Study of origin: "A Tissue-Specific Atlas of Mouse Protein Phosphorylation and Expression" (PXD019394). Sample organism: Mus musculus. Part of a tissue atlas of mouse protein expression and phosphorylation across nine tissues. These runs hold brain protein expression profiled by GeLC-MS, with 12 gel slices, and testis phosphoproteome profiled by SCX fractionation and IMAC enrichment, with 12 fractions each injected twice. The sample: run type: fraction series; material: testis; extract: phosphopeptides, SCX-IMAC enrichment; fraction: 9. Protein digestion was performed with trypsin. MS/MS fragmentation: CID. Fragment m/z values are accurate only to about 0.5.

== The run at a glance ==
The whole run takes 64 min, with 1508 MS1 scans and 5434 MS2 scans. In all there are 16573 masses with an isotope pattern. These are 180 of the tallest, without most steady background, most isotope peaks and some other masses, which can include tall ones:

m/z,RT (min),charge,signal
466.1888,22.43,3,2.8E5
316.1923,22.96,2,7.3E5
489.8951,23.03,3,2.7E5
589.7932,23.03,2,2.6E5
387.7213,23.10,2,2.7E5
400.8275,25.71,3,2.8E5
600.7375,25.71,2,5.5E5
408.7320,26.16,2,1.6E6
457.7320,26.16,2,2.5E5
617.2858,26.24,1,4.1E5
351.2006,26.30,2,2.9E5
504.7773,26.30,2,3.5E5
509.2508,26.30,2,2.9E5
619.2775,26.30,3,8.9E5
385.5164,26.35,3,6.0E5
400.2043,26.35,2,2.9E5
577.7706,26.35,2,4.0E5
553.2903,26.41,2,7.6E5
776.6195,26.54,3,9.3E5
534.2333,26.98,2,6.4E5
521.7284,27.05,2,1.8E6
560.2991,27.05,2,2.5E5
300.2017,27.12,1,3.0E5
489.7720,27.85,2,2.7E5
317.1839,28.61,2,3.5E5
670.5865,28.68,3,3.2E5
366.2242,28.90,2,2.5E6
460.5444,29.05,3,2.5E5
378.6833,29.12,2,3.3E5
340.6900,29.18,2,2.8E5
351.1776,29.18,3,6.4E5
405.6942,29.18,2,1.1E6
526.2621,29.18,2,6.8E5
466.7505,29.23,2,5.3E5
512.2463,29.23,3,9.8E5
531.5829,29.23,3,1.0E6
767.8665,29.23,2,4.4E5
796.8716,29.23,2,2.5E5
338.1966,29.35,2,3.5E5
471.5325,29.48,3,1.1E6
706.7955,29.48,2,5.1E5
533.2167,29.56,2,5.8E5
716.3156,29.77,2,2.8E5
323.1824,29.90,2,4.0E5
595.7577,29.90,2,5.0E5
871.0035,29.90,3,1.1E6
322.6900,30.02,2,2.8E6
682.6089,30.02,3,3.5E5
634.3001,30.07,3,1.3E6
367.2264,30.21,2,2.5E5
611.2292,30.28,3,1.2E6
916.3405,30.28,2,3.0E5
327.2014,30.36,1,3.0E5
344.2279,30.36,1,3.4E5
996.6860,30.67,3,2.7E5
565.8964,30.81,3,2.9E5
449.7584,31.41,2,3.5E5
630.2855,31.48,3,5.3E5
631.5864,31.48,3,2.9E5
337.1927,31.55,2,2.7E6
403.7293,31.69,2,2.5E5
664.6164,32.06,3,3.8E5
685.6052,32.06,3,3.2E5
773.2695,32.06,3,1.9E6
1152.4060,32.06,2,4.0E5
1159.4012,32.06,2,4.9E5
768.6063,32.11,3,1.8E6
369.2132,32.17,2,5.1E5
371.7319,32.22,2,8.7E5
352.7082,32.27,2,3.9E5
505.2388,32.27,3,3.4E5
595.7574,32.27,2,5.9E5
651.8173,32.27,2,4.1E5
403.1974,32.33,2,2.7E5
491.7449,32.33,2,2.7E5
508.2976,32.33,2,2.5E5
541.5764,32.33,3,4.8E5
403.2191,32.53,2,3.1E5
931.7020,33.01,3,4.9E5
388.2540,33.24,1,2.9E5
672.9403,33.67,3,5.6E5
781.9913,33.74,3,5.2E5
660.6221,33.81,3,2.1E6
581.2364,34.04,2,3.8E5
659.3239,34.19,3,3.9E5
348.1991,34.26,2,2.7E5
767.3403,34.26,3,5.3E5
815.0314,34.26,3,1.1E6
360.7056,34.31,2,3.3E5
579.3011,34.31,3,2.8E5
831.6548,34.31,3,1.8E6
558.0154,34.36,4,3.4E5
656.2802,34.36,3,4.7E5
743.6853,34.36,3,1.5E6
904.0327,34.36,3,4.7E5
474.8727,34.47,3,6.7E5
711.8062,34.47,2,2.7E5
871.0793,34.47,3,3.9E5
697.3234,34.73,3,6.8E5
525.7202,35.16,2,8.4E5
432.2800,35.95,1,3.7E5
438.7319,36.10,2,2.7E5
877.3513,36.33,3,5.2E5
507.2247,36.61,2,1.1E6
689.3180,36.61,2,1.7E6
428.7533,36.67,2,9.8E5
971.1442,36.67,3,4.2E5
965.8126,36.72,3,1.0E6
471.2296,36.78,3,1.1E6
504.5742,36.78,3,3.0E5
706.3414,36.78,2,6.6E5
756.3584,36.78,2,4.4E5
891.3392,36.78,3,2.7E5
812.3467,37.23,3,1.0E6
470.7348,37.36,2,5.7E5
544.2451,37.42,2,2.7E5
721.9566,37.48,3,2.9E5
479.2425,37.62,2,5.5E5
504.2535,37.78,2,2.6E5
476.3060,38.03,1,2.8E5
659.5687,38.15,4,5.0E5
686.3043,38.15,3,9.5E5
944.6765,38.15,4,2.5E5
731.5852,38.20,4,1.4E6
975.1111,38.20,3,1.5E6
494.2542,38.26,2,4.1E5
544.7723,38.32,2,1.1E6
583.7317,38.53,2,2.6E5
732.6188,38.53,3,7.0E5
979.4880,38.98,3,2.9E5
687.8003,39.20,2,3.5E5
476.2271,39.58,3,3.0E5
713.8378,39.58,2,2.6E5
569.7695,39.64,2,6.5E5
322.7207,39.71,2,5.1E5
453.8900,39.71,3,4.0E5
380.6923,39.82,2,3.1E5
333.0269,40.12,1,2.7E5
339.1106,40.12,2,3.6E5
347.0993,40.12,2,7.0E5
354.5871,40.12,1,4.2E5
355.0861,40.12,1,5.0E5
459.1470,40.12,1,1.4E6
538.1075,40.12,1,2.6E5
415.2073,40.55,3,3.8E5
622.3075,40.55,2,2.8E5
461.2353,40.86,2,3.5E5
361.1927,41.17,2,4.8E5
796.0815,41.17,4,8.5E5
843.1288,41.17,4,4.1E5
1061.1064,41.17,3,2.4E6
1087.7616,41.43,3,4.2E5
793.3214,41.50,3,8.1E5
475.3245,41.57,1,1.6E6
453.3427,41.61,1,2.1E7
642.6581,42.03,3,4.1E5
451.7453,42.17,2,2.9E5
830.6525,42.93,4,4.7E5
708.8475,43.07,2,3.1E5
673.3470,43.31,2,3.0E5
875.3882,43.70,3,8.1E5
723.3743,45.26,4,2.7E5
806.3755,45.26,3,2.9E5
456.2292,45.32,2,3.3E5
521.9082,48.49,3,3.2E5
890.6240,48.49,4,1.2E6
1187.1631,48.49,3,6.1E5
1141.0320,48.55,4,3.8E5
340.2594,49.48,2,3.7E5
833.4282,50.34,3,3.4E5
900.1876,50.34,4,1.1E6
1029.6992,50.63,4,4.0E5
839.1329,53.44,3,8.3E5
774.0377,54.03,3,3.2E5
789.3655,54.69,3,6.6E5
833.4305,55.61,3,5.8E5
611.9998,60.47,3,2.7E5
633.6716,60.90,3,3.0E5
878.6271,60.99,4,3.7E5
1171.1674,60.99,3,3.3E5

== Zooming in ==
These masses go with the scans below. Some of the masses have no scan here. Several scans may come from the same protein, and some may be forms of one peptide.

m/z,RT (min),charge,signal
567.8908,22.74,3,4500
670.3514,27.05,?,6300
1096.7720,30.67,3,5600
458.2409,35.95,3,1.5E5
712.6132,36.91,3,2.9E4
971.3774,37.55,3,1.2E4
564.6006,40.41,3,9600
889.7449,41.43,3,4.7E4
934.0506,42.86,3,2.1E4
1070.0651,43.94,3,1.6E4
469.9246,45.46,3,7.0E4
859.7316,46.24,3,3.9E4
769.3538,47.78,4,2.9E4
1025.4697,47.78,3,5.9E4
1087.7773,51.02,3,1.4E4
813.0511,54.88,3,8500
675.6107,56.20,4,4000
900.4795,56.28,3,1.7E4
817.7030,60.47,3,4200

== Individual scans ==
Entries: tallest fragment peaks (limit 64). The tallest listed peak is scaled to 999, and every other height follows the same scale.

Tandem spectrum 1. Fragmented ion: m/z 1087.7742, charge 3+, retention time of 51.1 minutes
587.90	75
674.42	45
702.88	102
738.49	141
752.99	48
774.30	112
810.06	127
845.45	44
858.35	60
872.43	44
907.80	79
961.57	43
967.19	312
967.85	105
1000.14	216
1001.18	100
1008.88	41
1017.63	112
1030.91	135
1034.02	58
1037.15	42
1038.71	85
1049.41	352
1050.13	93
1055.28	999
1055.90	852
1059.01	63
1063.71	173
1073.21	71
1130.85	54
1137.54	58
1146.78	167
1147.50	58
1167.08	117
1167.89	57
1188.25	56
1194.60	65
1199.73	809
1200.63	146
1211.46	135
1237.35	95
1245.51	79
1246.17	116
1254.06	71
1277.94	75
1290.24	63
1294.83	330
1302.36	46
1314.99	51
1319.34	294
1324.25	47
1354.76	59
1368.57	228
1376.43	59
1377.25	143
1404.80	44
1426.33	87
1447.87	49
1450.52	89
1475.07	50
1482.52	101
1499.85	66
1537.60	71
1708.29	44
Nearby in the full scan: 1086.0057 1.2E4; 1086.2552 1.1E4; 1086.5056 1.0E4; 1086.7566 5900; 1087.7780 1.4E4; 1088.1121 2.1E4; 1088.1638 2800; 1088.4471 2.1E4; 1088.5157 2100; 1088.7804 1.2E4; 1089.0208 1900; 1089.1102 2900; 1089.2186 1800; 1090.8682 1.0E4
Ions assigned:
- precursor-H3PO4+++, 1055.28
- y23++, 1294.83
- y26-H3PO4+++, 967.19
- y24-H3PO4++, 1319.34
- y26+++, 1000.14
- y21++, 1146.78
- y13++ or b12-H3PO4++, 738.49
- y22++ or b9-NH3, 1211.46
- y14++, 774.30
- y19++, 1017.63
- y12++, 702.88
- y26-H3PO4++, 1450.52
- b19-H3PO4++, 1038.71
- y10++, 587.90
- y21-H2O++, 1137.54
- b5, 674.42
- b7-H3PO4, 872.43
- y12, 1404.80
Suggested sequence: YTFDFS[Phospho]EEEDDDAAAADDSNDLEELKVK (confidence 0.90)
Protein: DNA topoisomerase 2-beta (Top2b, Q64511)

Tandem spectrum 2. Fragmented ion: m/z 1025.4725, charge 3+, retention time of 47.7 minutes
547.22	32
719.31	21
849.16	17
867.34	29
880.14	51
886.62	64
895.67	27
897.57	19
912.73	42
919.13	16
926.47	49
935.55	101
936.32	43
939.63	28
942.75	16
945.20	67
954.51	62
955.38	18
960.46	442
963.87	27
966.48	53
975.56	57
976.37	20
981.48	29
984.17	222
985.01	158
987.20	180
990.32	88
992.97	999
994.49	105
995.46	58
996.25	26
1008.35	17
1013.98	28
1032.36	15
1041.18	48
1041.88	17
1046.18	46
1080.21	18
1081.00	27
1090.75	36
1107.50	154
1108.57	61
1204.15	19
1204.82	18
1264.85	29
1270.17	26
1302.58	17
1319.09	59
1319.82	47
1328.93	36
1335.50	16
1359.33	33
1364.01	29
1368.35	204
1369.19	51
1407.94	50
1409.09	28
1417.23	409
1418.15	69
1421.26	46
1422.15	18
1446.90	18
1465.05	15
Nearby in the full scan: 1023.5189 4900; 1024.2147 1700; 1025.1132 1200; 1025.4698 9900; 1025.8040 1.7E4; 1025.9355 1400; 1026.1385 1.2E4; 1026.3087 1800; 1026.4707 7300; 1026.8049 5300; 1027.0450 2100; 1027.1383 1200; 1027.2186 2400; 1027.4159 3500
Ions assigned:
- precursor-H3PO4+++, 992.97
- y25++, 1417.23
- y17++, 984.17
- y24++ or y25-H3PO4++, 1368.35
- b10, 1107.50
- b9, 994.49
- y17-H3PO4++ or y16++, 935.55
- b10 M+1, 1108.57
- y23++, 1319.09
- b9 M+1, 995.46
- b25++, 1421.26
- b19-H3PO4++, 1046.18
- b23++, 1328.93
- y5, 547.22
- y23-H3PO4++, 1270.17
- y7, 719.31
Suggested sequence: IKPVTENLVLPSHTGFC[Carbamidomethyl]QS[Phospho]S[Phospho]GDEALSK (confidence 0.40) / IKPVTENLVLPS[Phospho]HTGFC[Carbamidomethyl]QSS[Phospho]GDEALSK (confidence 0.25) / IKPVTENLVLPS[Phospho]HTGFC[Carbamidomethyl]QS[Phospho]SGDEALSK (confidence 0.15) / IKPVTENLVLPSHT[Phospho]GFC[Carbamidomethyl]QSS[Phospho]GDEALSK (confidence 0.10)
The doubt is over which residue is modified.
Protein: Transcriptional regulator ATRX (Atrx, Q61687)

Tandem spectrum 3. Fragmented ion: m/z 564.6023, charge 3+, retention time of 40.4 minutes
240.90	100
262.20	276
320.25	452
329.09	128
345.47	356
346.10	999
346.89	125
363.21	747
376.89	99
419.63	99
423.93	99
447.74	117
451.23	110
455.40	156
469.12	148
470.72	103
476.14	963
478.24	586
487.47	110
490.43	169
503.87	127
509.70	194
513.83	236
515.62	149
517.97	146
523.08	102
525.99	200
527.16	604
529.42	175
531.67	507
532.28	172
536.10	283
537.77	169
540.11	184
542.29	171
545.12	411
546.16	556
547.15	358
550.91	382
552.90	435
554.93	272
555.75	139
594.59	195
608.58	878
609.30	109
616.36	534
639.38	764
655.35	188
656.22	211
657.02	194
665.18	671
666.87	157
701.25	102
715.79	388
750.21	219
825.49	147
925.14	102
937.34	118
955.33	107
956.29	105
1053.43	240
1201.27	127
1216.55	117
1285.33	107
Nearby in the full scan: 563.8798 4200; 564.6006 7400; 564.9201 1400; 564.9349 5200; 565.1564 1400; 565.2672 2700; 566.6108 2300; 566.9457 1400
Ions assigned:
- y4, 476.14
- b10++, 608.58
- y5, 639.38
- y3, 363.21
- b11++, 665.18
- b9++, 527.16
- b9-H3PO4++, 478.24
- b11-H3PO4++, 616.36
- precursor-H3PO4+++, 531.67
- y5++, 320.25
- b12++, 715.79
- y2, 262.20
- b9, 1053.43
- b12-H3PO4++, 666.87
- b7, 825.49
- b10, 1216.55
- b8++, 470.72
- y6++, 376.89
Suggested sequence: KELGST[Phospho]EDIYITSR (confidence 0.60) / KELGS[Phospho]TEDIYITSR (confidence 0.35)
The doubt is over which residue is modified.
Protein: Disheveled-associated activator of morphogenesis 2 (Daam2, Q80U19)

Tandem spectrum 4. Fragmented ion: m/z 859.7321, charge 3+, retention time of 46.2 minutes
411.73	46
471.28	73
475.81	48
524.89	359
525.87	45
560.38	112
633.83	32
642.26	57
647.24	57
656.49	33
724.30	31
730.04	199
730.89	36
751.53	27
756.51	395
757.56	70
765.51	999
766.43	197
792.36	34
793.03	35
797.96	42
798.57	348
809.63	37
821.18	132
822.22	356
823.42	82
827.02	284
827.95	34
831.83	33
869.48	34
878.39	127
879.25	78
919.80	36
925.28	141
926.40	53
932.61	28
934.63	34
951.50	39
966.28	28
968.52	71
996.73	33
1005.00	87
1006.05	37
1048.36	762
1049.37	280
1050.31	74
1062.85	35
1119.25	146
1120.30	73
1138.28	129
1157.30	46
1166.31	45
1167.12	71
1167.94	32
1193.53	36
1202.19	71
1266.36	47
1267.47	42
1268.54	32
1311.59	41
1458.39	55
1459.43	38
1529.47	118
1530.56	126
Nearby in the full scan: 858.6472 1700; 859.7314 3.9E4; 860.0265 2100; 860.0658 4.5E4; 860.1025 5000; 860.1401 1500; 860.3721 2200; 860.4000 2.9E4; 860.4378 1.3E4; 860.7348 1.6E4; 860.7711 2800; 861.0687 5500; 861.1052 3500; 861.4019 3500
Ions assigned:
- b15++, 765.51
- y10, 1048.36
- b15-H2O++, 756.51
- y10++, 524.89
- y8, 822.22
- y10 M+1, 1049.37
- b14++, 730.04
- y11, 1119.25
- b9, 925.28
- b17++, 878.39
- b15 M+1, 1530.56
- b15, 1529.47
- y11++, 560.38
- b20-H3PO4++, 1005.00
- y5, 471.28
- y11 M+1, 1120.30
- b24++, 1202.19
- y19++, 968.52
- b6, 642.26
- b9 M+1, 926.40
- y12, 1266.36
- y8++, 411.73
- b23++, 1166.31
- y12 M+1, 1267.47
- b13, 1311.59
- y12++, 633.83
- y8-H3PO4, 724.30
Suggested sequence: SRSPVDSPVPASMFAPEPSS[Phospho]PGAAR (confidence 0.75) / SRSPVDSPVPASMFAPEPS[Phospho]SPGAAR (confidence 0.15)
The doubt is over which residue is modified.
Protein: GTP-binding protein 1 (Gtpbp1, O08582)

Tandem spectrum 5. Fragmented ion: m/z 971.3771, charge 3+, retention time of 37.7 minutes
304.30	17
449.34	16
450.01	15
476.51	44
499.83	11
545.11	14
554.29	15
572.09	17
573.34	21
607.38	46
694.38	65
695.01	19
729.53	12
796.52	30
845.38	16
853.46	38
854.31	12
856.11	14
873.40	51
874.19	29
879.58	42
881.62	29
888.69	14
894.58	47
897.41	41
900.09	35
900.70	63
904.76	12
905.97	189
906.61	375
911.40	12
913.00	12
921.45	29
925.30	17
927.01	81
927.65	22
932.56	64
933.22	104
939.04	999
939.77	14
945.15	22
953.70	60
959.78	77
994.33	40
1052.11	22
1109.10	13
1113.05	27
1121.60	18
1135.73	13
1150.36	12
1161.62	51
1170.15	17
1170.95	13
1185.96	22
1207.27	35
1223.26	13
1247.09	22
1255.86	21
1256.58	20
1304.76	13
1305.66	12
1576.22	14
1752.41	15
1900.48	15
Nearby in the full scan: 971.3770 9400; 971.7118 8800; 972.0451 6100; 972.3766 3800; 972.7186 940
Ions assigned:
- precursor-H3PO4+++, 939.04
- b18-H3PO4++, 959.78
- y14++, 694.38
- b21-H2O++, 1161.62
- y12++, 607.38
- y8-H2O, 879.58
- b8-H3PO4, 994.33
- y17++, 853.46
- b9, 1207.27
- y16++, 796.52
- y20++, 1052.11
- y5, 573.34
Suggested sequence: RFGDS[Phospho]S[Phospho]DS[Phospho]DNGFSSAGSTPARPTVEK (confidence 0.90)
Protein: m7GpppN-mRNA hydrolase (Dcp2, Q9CYC6)

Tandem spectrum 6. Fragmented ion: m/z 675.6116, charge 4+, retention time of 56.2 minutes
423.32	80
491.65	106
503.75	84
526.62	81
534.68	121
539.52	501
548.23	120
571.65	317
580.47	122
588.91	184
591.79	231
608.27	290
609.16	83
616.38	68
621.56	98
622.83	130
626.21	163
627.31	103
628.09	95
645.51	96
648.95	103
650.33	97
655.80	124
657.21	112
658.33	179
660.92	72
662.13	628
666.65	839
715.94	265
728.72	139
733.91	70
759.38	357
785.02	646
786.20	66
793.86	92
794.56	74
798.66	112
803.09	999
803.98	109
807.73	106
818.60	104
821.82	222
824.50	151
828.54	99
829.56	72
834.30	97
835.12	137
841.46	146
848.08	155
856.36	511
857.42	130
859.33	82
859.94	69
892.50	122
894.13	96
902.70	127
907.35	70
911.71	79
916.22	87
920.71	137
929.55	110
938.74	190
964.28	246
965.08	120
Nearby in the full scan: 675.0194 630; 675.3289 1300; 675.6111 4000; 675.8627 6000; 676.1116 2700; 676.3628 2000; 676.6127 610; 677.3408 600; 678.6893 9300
Ions assigned:
- y16++, 803.09
- y13++, 666.65
- y15++, 759.38
- y19++, 938.74
- b9, 824.50
- b16++, 728.72
- b20++, 892.50
- b18++, 807.73
- y17++, 859.94
Suggested sequence: TPPGIASTVASLSSVSSAVATPASYHLK (confidence 0.90)
Protein: Vesicle-associated membrane protein-associated protein A (Vapa, A0A3B2W837)

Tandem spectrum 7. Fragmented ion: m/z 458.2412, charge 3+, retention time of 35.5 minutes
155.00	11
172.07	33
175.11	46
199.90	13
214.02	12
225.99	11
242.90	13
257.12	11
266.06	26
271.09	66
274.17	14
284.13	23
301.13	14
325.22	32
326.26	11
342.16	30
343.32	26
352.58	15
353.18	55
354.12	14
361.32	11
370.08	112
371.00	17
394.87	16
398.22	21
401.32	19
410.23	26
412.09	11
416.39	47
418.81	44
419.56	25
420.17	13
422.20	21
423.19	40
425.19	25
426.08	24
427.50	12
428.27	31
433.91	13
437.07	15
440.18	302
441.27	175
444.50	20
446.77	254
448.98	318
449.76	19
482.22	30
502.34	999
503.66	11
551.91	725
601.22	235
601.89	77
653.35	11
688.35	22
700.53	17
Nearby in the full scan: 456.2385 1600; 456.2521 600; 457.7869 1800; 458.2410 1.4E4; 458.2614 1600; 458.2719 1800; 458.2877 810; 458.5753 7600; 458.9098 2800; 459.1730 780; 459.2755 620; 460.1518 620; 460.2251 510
Ions assigned:
- y8++, 502.34
- y9++, 551.91
- y10++, 601.22
- b4, 370.08
- b3, 271.09
- b4-NH3, 353.18
- y1, 175.11
- b2, 172.07
- y6++, 410.23
- b4 M+1, 371.00
- b4-NH3 M+1, 354.12
Suggested sequence: GNVVPSPLPT[Phospho]RR (confidence 0.55) / GNVVPS[Phospho]PLPTRR (confidence 0.45)
The doubt is over which residue is modified.
Protein: Calcium-regulated heat stable protein 1 (Carhsp1, Q9CR86)

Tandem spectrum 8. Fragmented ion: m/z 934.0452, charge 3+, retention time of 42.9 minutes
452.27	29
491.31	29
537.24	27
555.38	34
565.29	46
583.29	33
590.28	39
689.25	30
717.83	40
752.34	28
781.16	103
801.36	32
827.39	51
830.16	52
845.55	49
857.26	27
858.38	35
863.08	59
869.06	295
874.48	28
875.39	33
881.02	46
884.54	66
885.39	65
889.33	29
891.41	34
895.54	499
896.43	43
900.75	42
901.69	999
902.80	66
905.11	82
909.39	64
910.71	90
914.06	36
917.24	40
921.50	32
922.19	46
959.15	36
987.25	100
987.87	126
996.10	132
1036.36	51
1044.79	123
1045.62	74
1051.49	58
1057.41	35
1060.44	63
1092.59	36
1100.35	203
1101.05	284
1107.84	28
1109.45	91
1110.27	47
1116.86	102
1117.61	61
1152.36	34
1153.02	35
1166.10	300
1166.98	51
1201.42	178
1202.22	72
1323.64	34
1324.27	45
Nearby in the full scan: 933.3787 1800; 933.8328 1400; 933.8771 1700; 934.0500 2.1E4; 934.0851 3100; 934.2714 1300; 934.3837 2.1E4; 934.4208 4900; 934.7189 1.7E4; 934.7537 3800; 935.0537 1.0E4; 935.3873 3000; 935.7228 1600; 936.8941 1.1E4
Ions assigned:
- precursor-H3PO4+++, 901.69
- y20++, 1166.10
- y19-H2O++, 1100.35
- y21++, 1201.42
- y18-H3PO4++, 996.10
- y17++, 987.87
- y18++, 1044.79
- y14-H3PO4++, 781.16
- y20-H3PO4++, 1116.86
- y19++, 1109.45
- b9, 884.54
- y19-H3PO4++, 1060.44
- b8, 827.39
- y15-H3PO4++, 845.55
- b6-H2O, 565.29
- y12++, 717.83
- y5, 590.28
- y7, 875.39
- b6, 583.29
- y4, 491.31
- b5-H2O, 452.27
- y13-H3PO4++, 752.34
Suggested sequence: GPDEAIEDGEEGS[Phospho]EDDAEWVVTKDK (confidence 0.99)
Protein: EH domain-containing protein 2 (Ehd2, Q8BH64)

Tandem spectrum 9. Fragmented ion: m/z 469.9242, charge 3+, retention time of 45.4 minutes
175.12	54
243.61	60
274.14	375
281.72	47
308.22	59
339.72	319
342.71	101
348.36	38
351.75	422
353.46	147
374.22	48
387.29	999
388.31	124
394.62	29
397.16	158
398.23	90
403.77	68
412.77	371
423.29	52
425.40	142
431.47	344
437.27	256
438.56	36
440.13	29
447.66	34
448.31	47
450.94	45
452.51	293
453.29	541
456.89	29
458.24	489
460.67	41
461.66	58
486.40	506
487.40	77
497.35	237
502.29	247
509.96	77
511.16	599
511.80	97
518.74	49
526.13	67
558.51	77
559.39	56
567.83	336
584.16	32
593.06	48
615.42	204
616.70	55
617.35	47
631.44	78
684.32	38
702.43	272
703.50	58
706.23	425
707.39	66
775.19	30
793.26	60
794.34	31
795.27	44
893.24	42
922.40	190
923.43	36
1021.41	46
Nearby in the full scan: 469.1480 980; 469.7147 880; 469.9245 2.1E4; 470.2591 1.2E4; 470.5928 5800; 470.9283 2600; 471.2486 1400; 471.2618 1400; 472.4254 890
Ions assigned:
- y3, 387.29
- b9++, 511.16
- y4, 486.40
- b6, 706.23
- y6++, 351.75
- y2, 274.14
- b8-H3PO4++, 412.77
- b10++, 567.83
- y6, 702.43
- precursor-H3PO4+++, 437.27
- b9-H2O++, 502.29
- y5, 615.42
- b8, 922.40
- b7++, 397.16
- b6++, 353.46
- y3 M+1, 388.31
- y6-H2O++, 342.71
- y4 M+1, 487.40
- b6 M+1, 707.39
- y5++, 308.22
- y6 M+1, 703.50
- y1, 175.12
- b10-H3PO4++, 518.74
- b11++, 617.35
- b9, 1021.41
- b7-H3PO4++, 348.36
- b8 M+1, 923.43
- y8++, 456.89
Suggested sequence: KLSS[Phospho]PLSEVIVR (confidence 0.65) / KLS[Phospho]SPLSEVIVR (confidence 0.35)
The doubt is over which residue is modified.
Protein: DNA topoisomerase 2-binding protein 1 (Topbp1, Q6ZQF0)

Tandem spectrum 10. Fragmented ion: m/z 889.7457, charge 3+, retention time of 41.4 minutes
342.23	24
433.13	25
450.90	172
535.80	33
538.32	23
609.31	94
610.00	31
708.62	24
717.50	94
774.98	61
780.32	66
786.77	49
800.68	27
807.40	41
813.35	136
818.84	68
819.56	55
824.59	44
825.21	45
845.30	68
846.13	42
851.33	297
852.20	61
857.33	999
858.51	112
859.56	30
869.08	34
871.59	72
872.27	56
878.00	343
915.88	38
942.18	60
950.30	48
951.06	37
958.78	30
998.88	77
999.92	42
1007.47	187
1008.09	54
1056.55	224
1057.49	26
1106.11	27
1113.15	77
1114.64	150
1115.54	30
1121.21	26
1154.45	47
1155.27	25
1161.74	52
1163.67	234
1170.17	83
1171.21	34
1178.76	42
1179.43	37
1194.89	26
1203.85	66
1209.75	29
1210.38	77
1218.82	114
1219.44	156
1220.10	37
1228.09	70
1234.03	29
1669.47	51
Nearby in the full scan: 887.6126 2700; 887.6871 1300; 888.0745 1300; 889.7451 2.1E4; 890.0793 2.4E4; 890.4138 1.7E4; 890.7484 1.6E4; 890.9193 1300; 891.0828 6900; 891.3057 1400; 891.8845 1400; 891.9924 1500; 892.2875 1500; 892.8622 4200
Ions assigned:
- precursor-H3PO4+++, 857.33
- y20++ or b21-H3PO4++, 1163.67
- y18++, 1056.55
- y18-H3PO4++, 1007.47
- y8++, 450.90
- y21-H2O++ or y21-NH3++, 1219.44
- y20-H3PO4++, 1114.64
- y21-H2O+++ or y21-NH3+++, 813.35
- y13++, 717.50
- y11++, 609.31
- y21++, 1228.09
- y16++, 915.88
- y10++, 535.80
- b3, 342.23
- b5-H2O, 538.32
Suggested sequence: IVETINS[Phospho]DS[Phospho]DSEFGIPKKTTTPK (confidence 0.75) / IVETINS[Phospho]DSDS[Phospho]EFGIPKKTTTPK (confidence 0.20)
The doubt is over which residue is modified.
Protein: DNA topoisomerase 2-beta (Top2b, Q64511)

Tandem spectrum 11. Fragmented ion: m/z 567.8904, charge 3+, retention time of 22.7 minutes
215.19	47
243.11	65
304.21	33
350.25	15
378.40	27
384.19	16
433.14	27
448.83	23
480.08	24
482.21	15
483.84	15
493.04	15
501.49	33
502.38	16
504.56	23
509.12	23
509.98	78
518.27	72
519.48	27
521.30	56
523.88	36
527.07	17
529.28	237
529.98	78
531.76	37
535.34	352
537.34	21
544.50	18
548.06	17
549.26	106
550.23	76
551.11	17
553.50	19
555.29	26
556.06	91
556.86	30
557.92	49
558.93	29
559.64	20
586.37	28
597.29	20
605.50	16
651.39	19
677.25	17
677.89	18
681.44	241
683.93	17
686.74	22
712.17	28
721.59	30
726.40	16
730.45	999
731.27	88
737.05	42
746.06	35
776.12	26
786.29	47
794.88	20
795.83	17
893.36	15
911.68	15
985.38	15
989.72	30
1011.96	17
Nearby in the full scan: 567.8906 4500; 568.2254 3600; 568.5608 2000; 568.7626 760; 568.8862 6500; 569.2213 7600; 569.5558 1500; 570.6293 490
Ions assigned:
- y12++, 730.45
- precursor-H3PO4+++, 535.34
- y12-H3PO4++, 681.44
- b2, 243.11
- a2, 215.19
- y13-H3PO4++, 746.06
- y2, 304.21
- y3, 433.14
- b8++, 448.83
- y11++, 686.74
Suggested sequence: LESGRADS[Phospho]EDEEER (confidence 0.75) / LES[Phospho]GRADSEDEEER (confidence 0.20)
The doubt is over which residue is modified.
Protein: Polycomb group RING finger protein 6 (Pcgf6, Q99NA9)

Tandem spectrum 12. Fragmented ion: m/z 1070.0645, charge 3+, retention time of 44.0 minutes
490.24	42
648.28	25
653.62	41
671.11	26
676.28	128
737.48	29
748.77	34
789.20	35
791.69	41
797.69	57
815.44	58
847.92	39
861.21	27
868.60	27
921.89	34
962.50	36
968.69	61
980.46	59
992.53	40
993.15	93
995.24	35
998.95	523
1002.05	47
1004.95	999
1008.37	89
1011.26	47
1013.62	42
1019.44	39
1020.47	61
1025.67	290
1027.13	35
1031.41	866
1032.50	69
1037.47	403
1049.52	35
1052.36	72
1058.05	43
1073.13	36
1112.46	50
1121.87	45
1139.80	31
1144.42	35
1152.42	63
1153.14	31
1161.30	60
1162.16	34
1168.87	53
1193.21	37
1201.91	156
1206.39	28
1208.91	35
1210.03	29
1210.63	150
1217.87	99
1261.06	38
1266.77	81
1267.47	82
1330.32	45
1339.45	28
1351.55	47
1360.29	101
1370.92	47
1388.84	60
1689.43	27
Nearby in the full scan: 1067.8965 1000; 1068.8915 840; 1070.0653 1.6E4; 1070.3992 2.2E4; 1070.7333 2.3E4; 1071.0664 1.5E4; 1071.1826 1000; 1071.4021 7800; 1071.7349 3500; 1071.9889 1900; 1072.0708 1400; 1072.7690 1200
Ions assigned:
- precursor-H3PO4+++, 1037.47
- y19-NH3++ or y19-H2O++, 1201.91
- y19++, 1210.63
- b6, 676.28
- y21++, 1360.29
- y20-H3PO4++, 1217.87
- y16-H2O++ or y16-NH3++, 993.15
- y20++, 1266.77
- y14-H3PO4++, 815.44
- y16++, 1002.05
- b5, 490.24
- y8, 962.50
- y15++, 921.89
- y12++, 737.48
- y22-H3PO4++, 1339.45
- b10, 1206.39
Suggested sequence: [Gln->pyro-Glu]-QTGYGWIC[Carbamidomethyl]QEC[Carbamidomethyl]DS[Phospho]SS[Phospho]SKEDENEAEKK (confidence 0.25) / [Gln->pyro-Glu]-QTGYGWIC[Carbamidomethyl]QEC[Carbamidomethyl]DSS[Phospho]S[Phospho]SKEDENEAEKK (confidence 0.20) / [Gln->pyro-Glu]-QTGYGWIC[Carbamidomethyl]QEC[Carbamidomethyl]DS[Phospho]SSS[Phospho]KEDENEAEKK (confidence 0.15) / [Gln->pyro-Glu]-QTGYGWIC[Carbamidomethyl]QEC[Carbamidomethyl]DSS[Phospho]SS[Phospho]KEDENEAEKK (confidence 0.15)
The doubt is over which residue is modified.
Protein: PHD finger protein 14 (Phf14, Q9D4H9), if the peptide is right

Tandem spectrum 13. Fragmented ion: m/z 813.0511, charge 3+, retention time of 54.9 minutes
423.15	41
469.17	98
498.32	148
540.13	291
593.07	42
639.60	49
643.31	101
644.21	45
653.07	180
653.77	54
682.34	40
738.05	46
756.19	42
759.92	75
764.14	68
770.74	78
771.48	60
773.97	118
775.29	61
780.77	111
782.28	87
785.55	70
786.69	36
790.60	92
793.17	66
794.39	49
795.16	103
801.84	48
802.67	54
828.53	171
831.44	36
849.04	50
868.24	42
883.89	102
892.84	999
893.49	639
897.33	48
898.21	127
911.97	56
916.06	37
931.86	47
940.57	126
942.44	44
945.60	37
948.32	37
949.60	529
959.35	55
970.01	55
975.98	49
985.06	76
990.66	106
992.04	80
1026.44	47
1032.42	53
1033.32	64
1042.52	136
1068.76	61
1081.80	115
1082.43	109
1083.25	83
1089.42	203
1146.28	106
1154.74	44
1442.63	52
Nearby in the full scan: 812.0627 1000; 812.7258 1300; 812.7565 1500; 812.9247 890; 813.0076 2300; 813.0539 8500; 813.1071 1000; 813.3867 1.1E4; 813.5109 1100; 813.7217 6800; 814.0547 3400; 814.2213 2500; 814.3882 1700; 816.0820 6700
Ions assigned:
- y15++, 892.84
- y16++, 949.60
- b5, 540.13
- b19++, 1089.42
- b6, 653.07
- y14++, 828.53
- y8++, 498.32
- y18++, 1042.52
- y16-H2O++, 940.57
- b20++, 1146.28
- y15-H2O++, 883.89
- b4, 469.17
- b7, 782.28
- y17++, 985.06
- b13, 1442.63
- b8, 897.33
- y3, 423.15
Suggested sequence: [Gln->pyro-Glu]-QLEDAIEDC[Carbamidomethyl]TNAVKLDDTYIK (confidence 0.99)
Protein: DnaJ homolog subfamily C member 7 (Dnajc7, Q9QYI3)

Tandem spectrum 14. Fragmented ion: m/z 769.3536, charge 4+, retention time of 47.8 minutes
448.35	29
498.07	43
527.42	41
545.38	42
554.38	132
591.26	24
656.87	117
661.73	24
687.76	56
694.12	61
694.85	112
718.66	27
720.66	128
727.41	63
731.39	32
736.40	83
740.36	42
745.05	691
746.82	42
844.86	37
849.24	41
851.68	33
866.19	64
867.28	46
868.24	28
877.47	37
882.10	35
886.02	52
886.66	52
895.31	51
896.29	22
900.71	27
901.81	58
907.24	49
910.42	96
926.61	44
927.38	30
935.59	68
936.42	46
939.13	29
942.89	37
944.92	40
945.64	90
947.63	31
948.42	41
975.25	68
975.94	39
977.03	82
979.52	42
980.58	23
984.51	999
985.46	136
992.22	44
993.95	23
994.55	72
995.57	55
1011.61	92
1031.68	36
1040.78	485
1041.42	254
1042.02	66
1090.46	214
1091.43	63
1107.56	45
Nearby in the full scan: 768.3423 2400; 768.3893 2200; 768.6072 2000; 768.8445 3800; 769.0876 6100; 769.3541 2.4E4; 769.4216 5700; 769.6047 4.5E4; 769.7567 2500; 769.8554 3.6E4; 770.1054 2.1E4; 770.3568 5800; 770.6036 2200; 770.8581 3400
Ions assigned:
- y17++, 984.51
- precursor-H3PO4++++, 745.05
- y18++, 1040.78
- y19++, 1090.46
- b10++, 554.38
- y17+++, 656.87
- b18++, 1011.61
- b26+++, 977.03
- b9, 994.55
- b9 M+1, 995.57
- b10, 1107.56
Suggested sequence: IKPVTENLVLPSHTGFC[Carbamidomethyl]QSS[Phospho]GDEALS[Phospho]K (confidence 0.50) / IKPVTENLVLPSHTGFC[Carbamidomethyl]QS[Phospho]SGDEALS[Phospho]K (confidence 0.25) / IKPVTENLVLPSHTGFC[Carbamidomethyl]QS[Phospho]S[Phospho]GDEALSK (confidence 0.10)
The doubt is over which residue is modified.
Protein: Transcriptional regulator ATRX (Atrx, Q61687)

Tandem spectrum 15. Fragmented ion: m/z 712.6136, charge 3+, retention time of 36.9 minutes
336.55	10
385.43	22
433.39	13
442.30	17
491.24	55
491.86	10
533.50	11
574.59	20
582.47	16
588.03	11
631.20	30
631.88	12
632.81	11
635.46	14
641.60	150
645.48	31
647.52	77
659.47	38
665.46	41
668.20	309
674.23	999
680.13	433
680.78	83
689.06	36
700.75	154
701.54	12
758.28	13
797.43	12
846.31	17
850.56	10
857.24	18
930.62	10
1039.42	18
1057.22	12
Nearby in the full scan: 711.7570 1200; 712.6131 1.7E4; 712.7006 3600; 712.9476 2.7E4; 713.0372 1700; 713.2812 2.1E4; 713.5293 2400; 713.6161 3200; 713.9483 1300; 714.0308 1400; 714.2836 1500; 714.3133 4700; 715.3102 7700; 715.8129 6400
Ions assigned:
- precursor-H3PO4+++, 680.13
- y5, 668.20
- y8++, 491.24
- y11++, 689.06
- y10++, 631.20
- y6++, 385.43
- y9++, 574.59
Suggested sequence: EFC[Carbamidomethyl]ADHDIS[Phospho]PDTS[Phospho]LRGR (confidence 0.55) / EFC[Carbamidomethyl]ADHDIS[Phospho]PDT[Phospho]SLRGR (confidence 0.45)
The doubt is over which residue is modified.
Protein: MKIAA3013 protein (Scaf11, Q6ZPE9)

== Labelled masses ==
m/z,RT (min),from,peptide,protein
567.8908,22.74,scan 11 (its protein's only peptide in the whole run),LESGRADS[Phospho]EDEEER (site uncertain),Pcgf6 (rests on one peptide)
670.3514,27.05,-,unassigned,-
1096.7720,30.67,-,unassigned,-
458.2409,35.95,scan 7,GNVVPSPLPT[Phospho]RR (site uncertain),Carhsp1
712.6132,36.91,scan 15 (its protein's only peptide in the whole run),EFC[Carbamidomethyl]ADHDIS[Phospho]PDTS[Phospho]LRGR (site uncertain),Scaf11 (rests on one peptide)
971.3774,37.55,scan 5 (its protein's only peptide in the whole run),RFGDS[Phospho]S[Phospho]DS[Phospho]DNGFSSAGSTPARPTVEK,Dcp2 (rests on one peptide)
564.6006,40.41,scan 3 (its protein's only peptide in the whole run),KELGST[Phospho]EDIYITSR (site uncertain),Daam2 (rests on one peptide)
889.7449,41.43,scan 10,IVETINS[Phospho]DS[Phospho]DSEFGIPKKTTTPK (site uncertain),Top2b
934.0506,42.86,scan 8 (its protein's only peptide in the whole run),GPDEAIEDGEEGS[Phospho]EDDAEWVVTKDK,Ehd2 (rests on one peptide)
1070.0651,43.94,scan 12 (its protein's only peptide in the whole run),[Gln->pyro-Glu]-QTGYGWIC[Carbamidomethyl]QEC[Carbamidomethyl]DS[Phospho]SS[Phospho]SKEDENEAEKK (only a guess),"Phf14, if the peptide is right (rests on one peptide)"
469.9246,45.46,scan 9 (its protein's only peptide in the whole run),KLSS[Phospho]PLSEVIVR (site uncertain),Topbp1 (rests on one peptide)
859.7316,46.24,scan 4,SRSPVDSPVPASMFAPEPSS[Phospho]PGAAR (site uncertain),Gtpbp1
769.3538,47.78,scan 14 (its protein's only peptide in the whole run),IKPVTENLVLPSHTGFC[Carbamidomethyl]QSS[Phospho]GDEALS[Phospho]K (site uncertain),Atrx (rests on one peptide)
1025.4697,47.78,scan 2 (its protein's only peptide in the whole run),IKPVTENLVLPSHTGFC[Carbamidomethyl]QS[Phospho]S[Phospho]GDEALSK (site uncertain),Atrx (rests on one peptide)
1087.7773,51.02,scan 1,YTFDFS[Phospho]EEEDDDAAAADDSNDLEELKVK,Top2b
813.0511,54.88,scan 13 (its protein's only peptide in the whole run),[Gln->pyro-Glu]-QLEDAIEDC[Carbamidomethyl]TNAVKLDDTYIK,Dnajc7 (rests on one peptide)
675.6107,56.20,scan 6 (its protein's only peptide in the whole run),TPPGIASTVASLSSVSSAVATPASYHLK,Vapa (rests on one peptide)
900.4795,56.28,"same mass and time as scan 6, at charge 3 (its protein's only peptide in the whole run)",TPPGIASTVASLSSVSSAVATPASYHLK,Vapa (rests on one peptide)
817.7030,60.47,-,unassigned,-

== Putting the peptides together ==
- Scans 1 and 10: 2 peptides of DNA topoisomerase 2-beta (Top2b, Q64511). These scans cover residues 1358-1385 and 1503-1525 of its 1612 residues.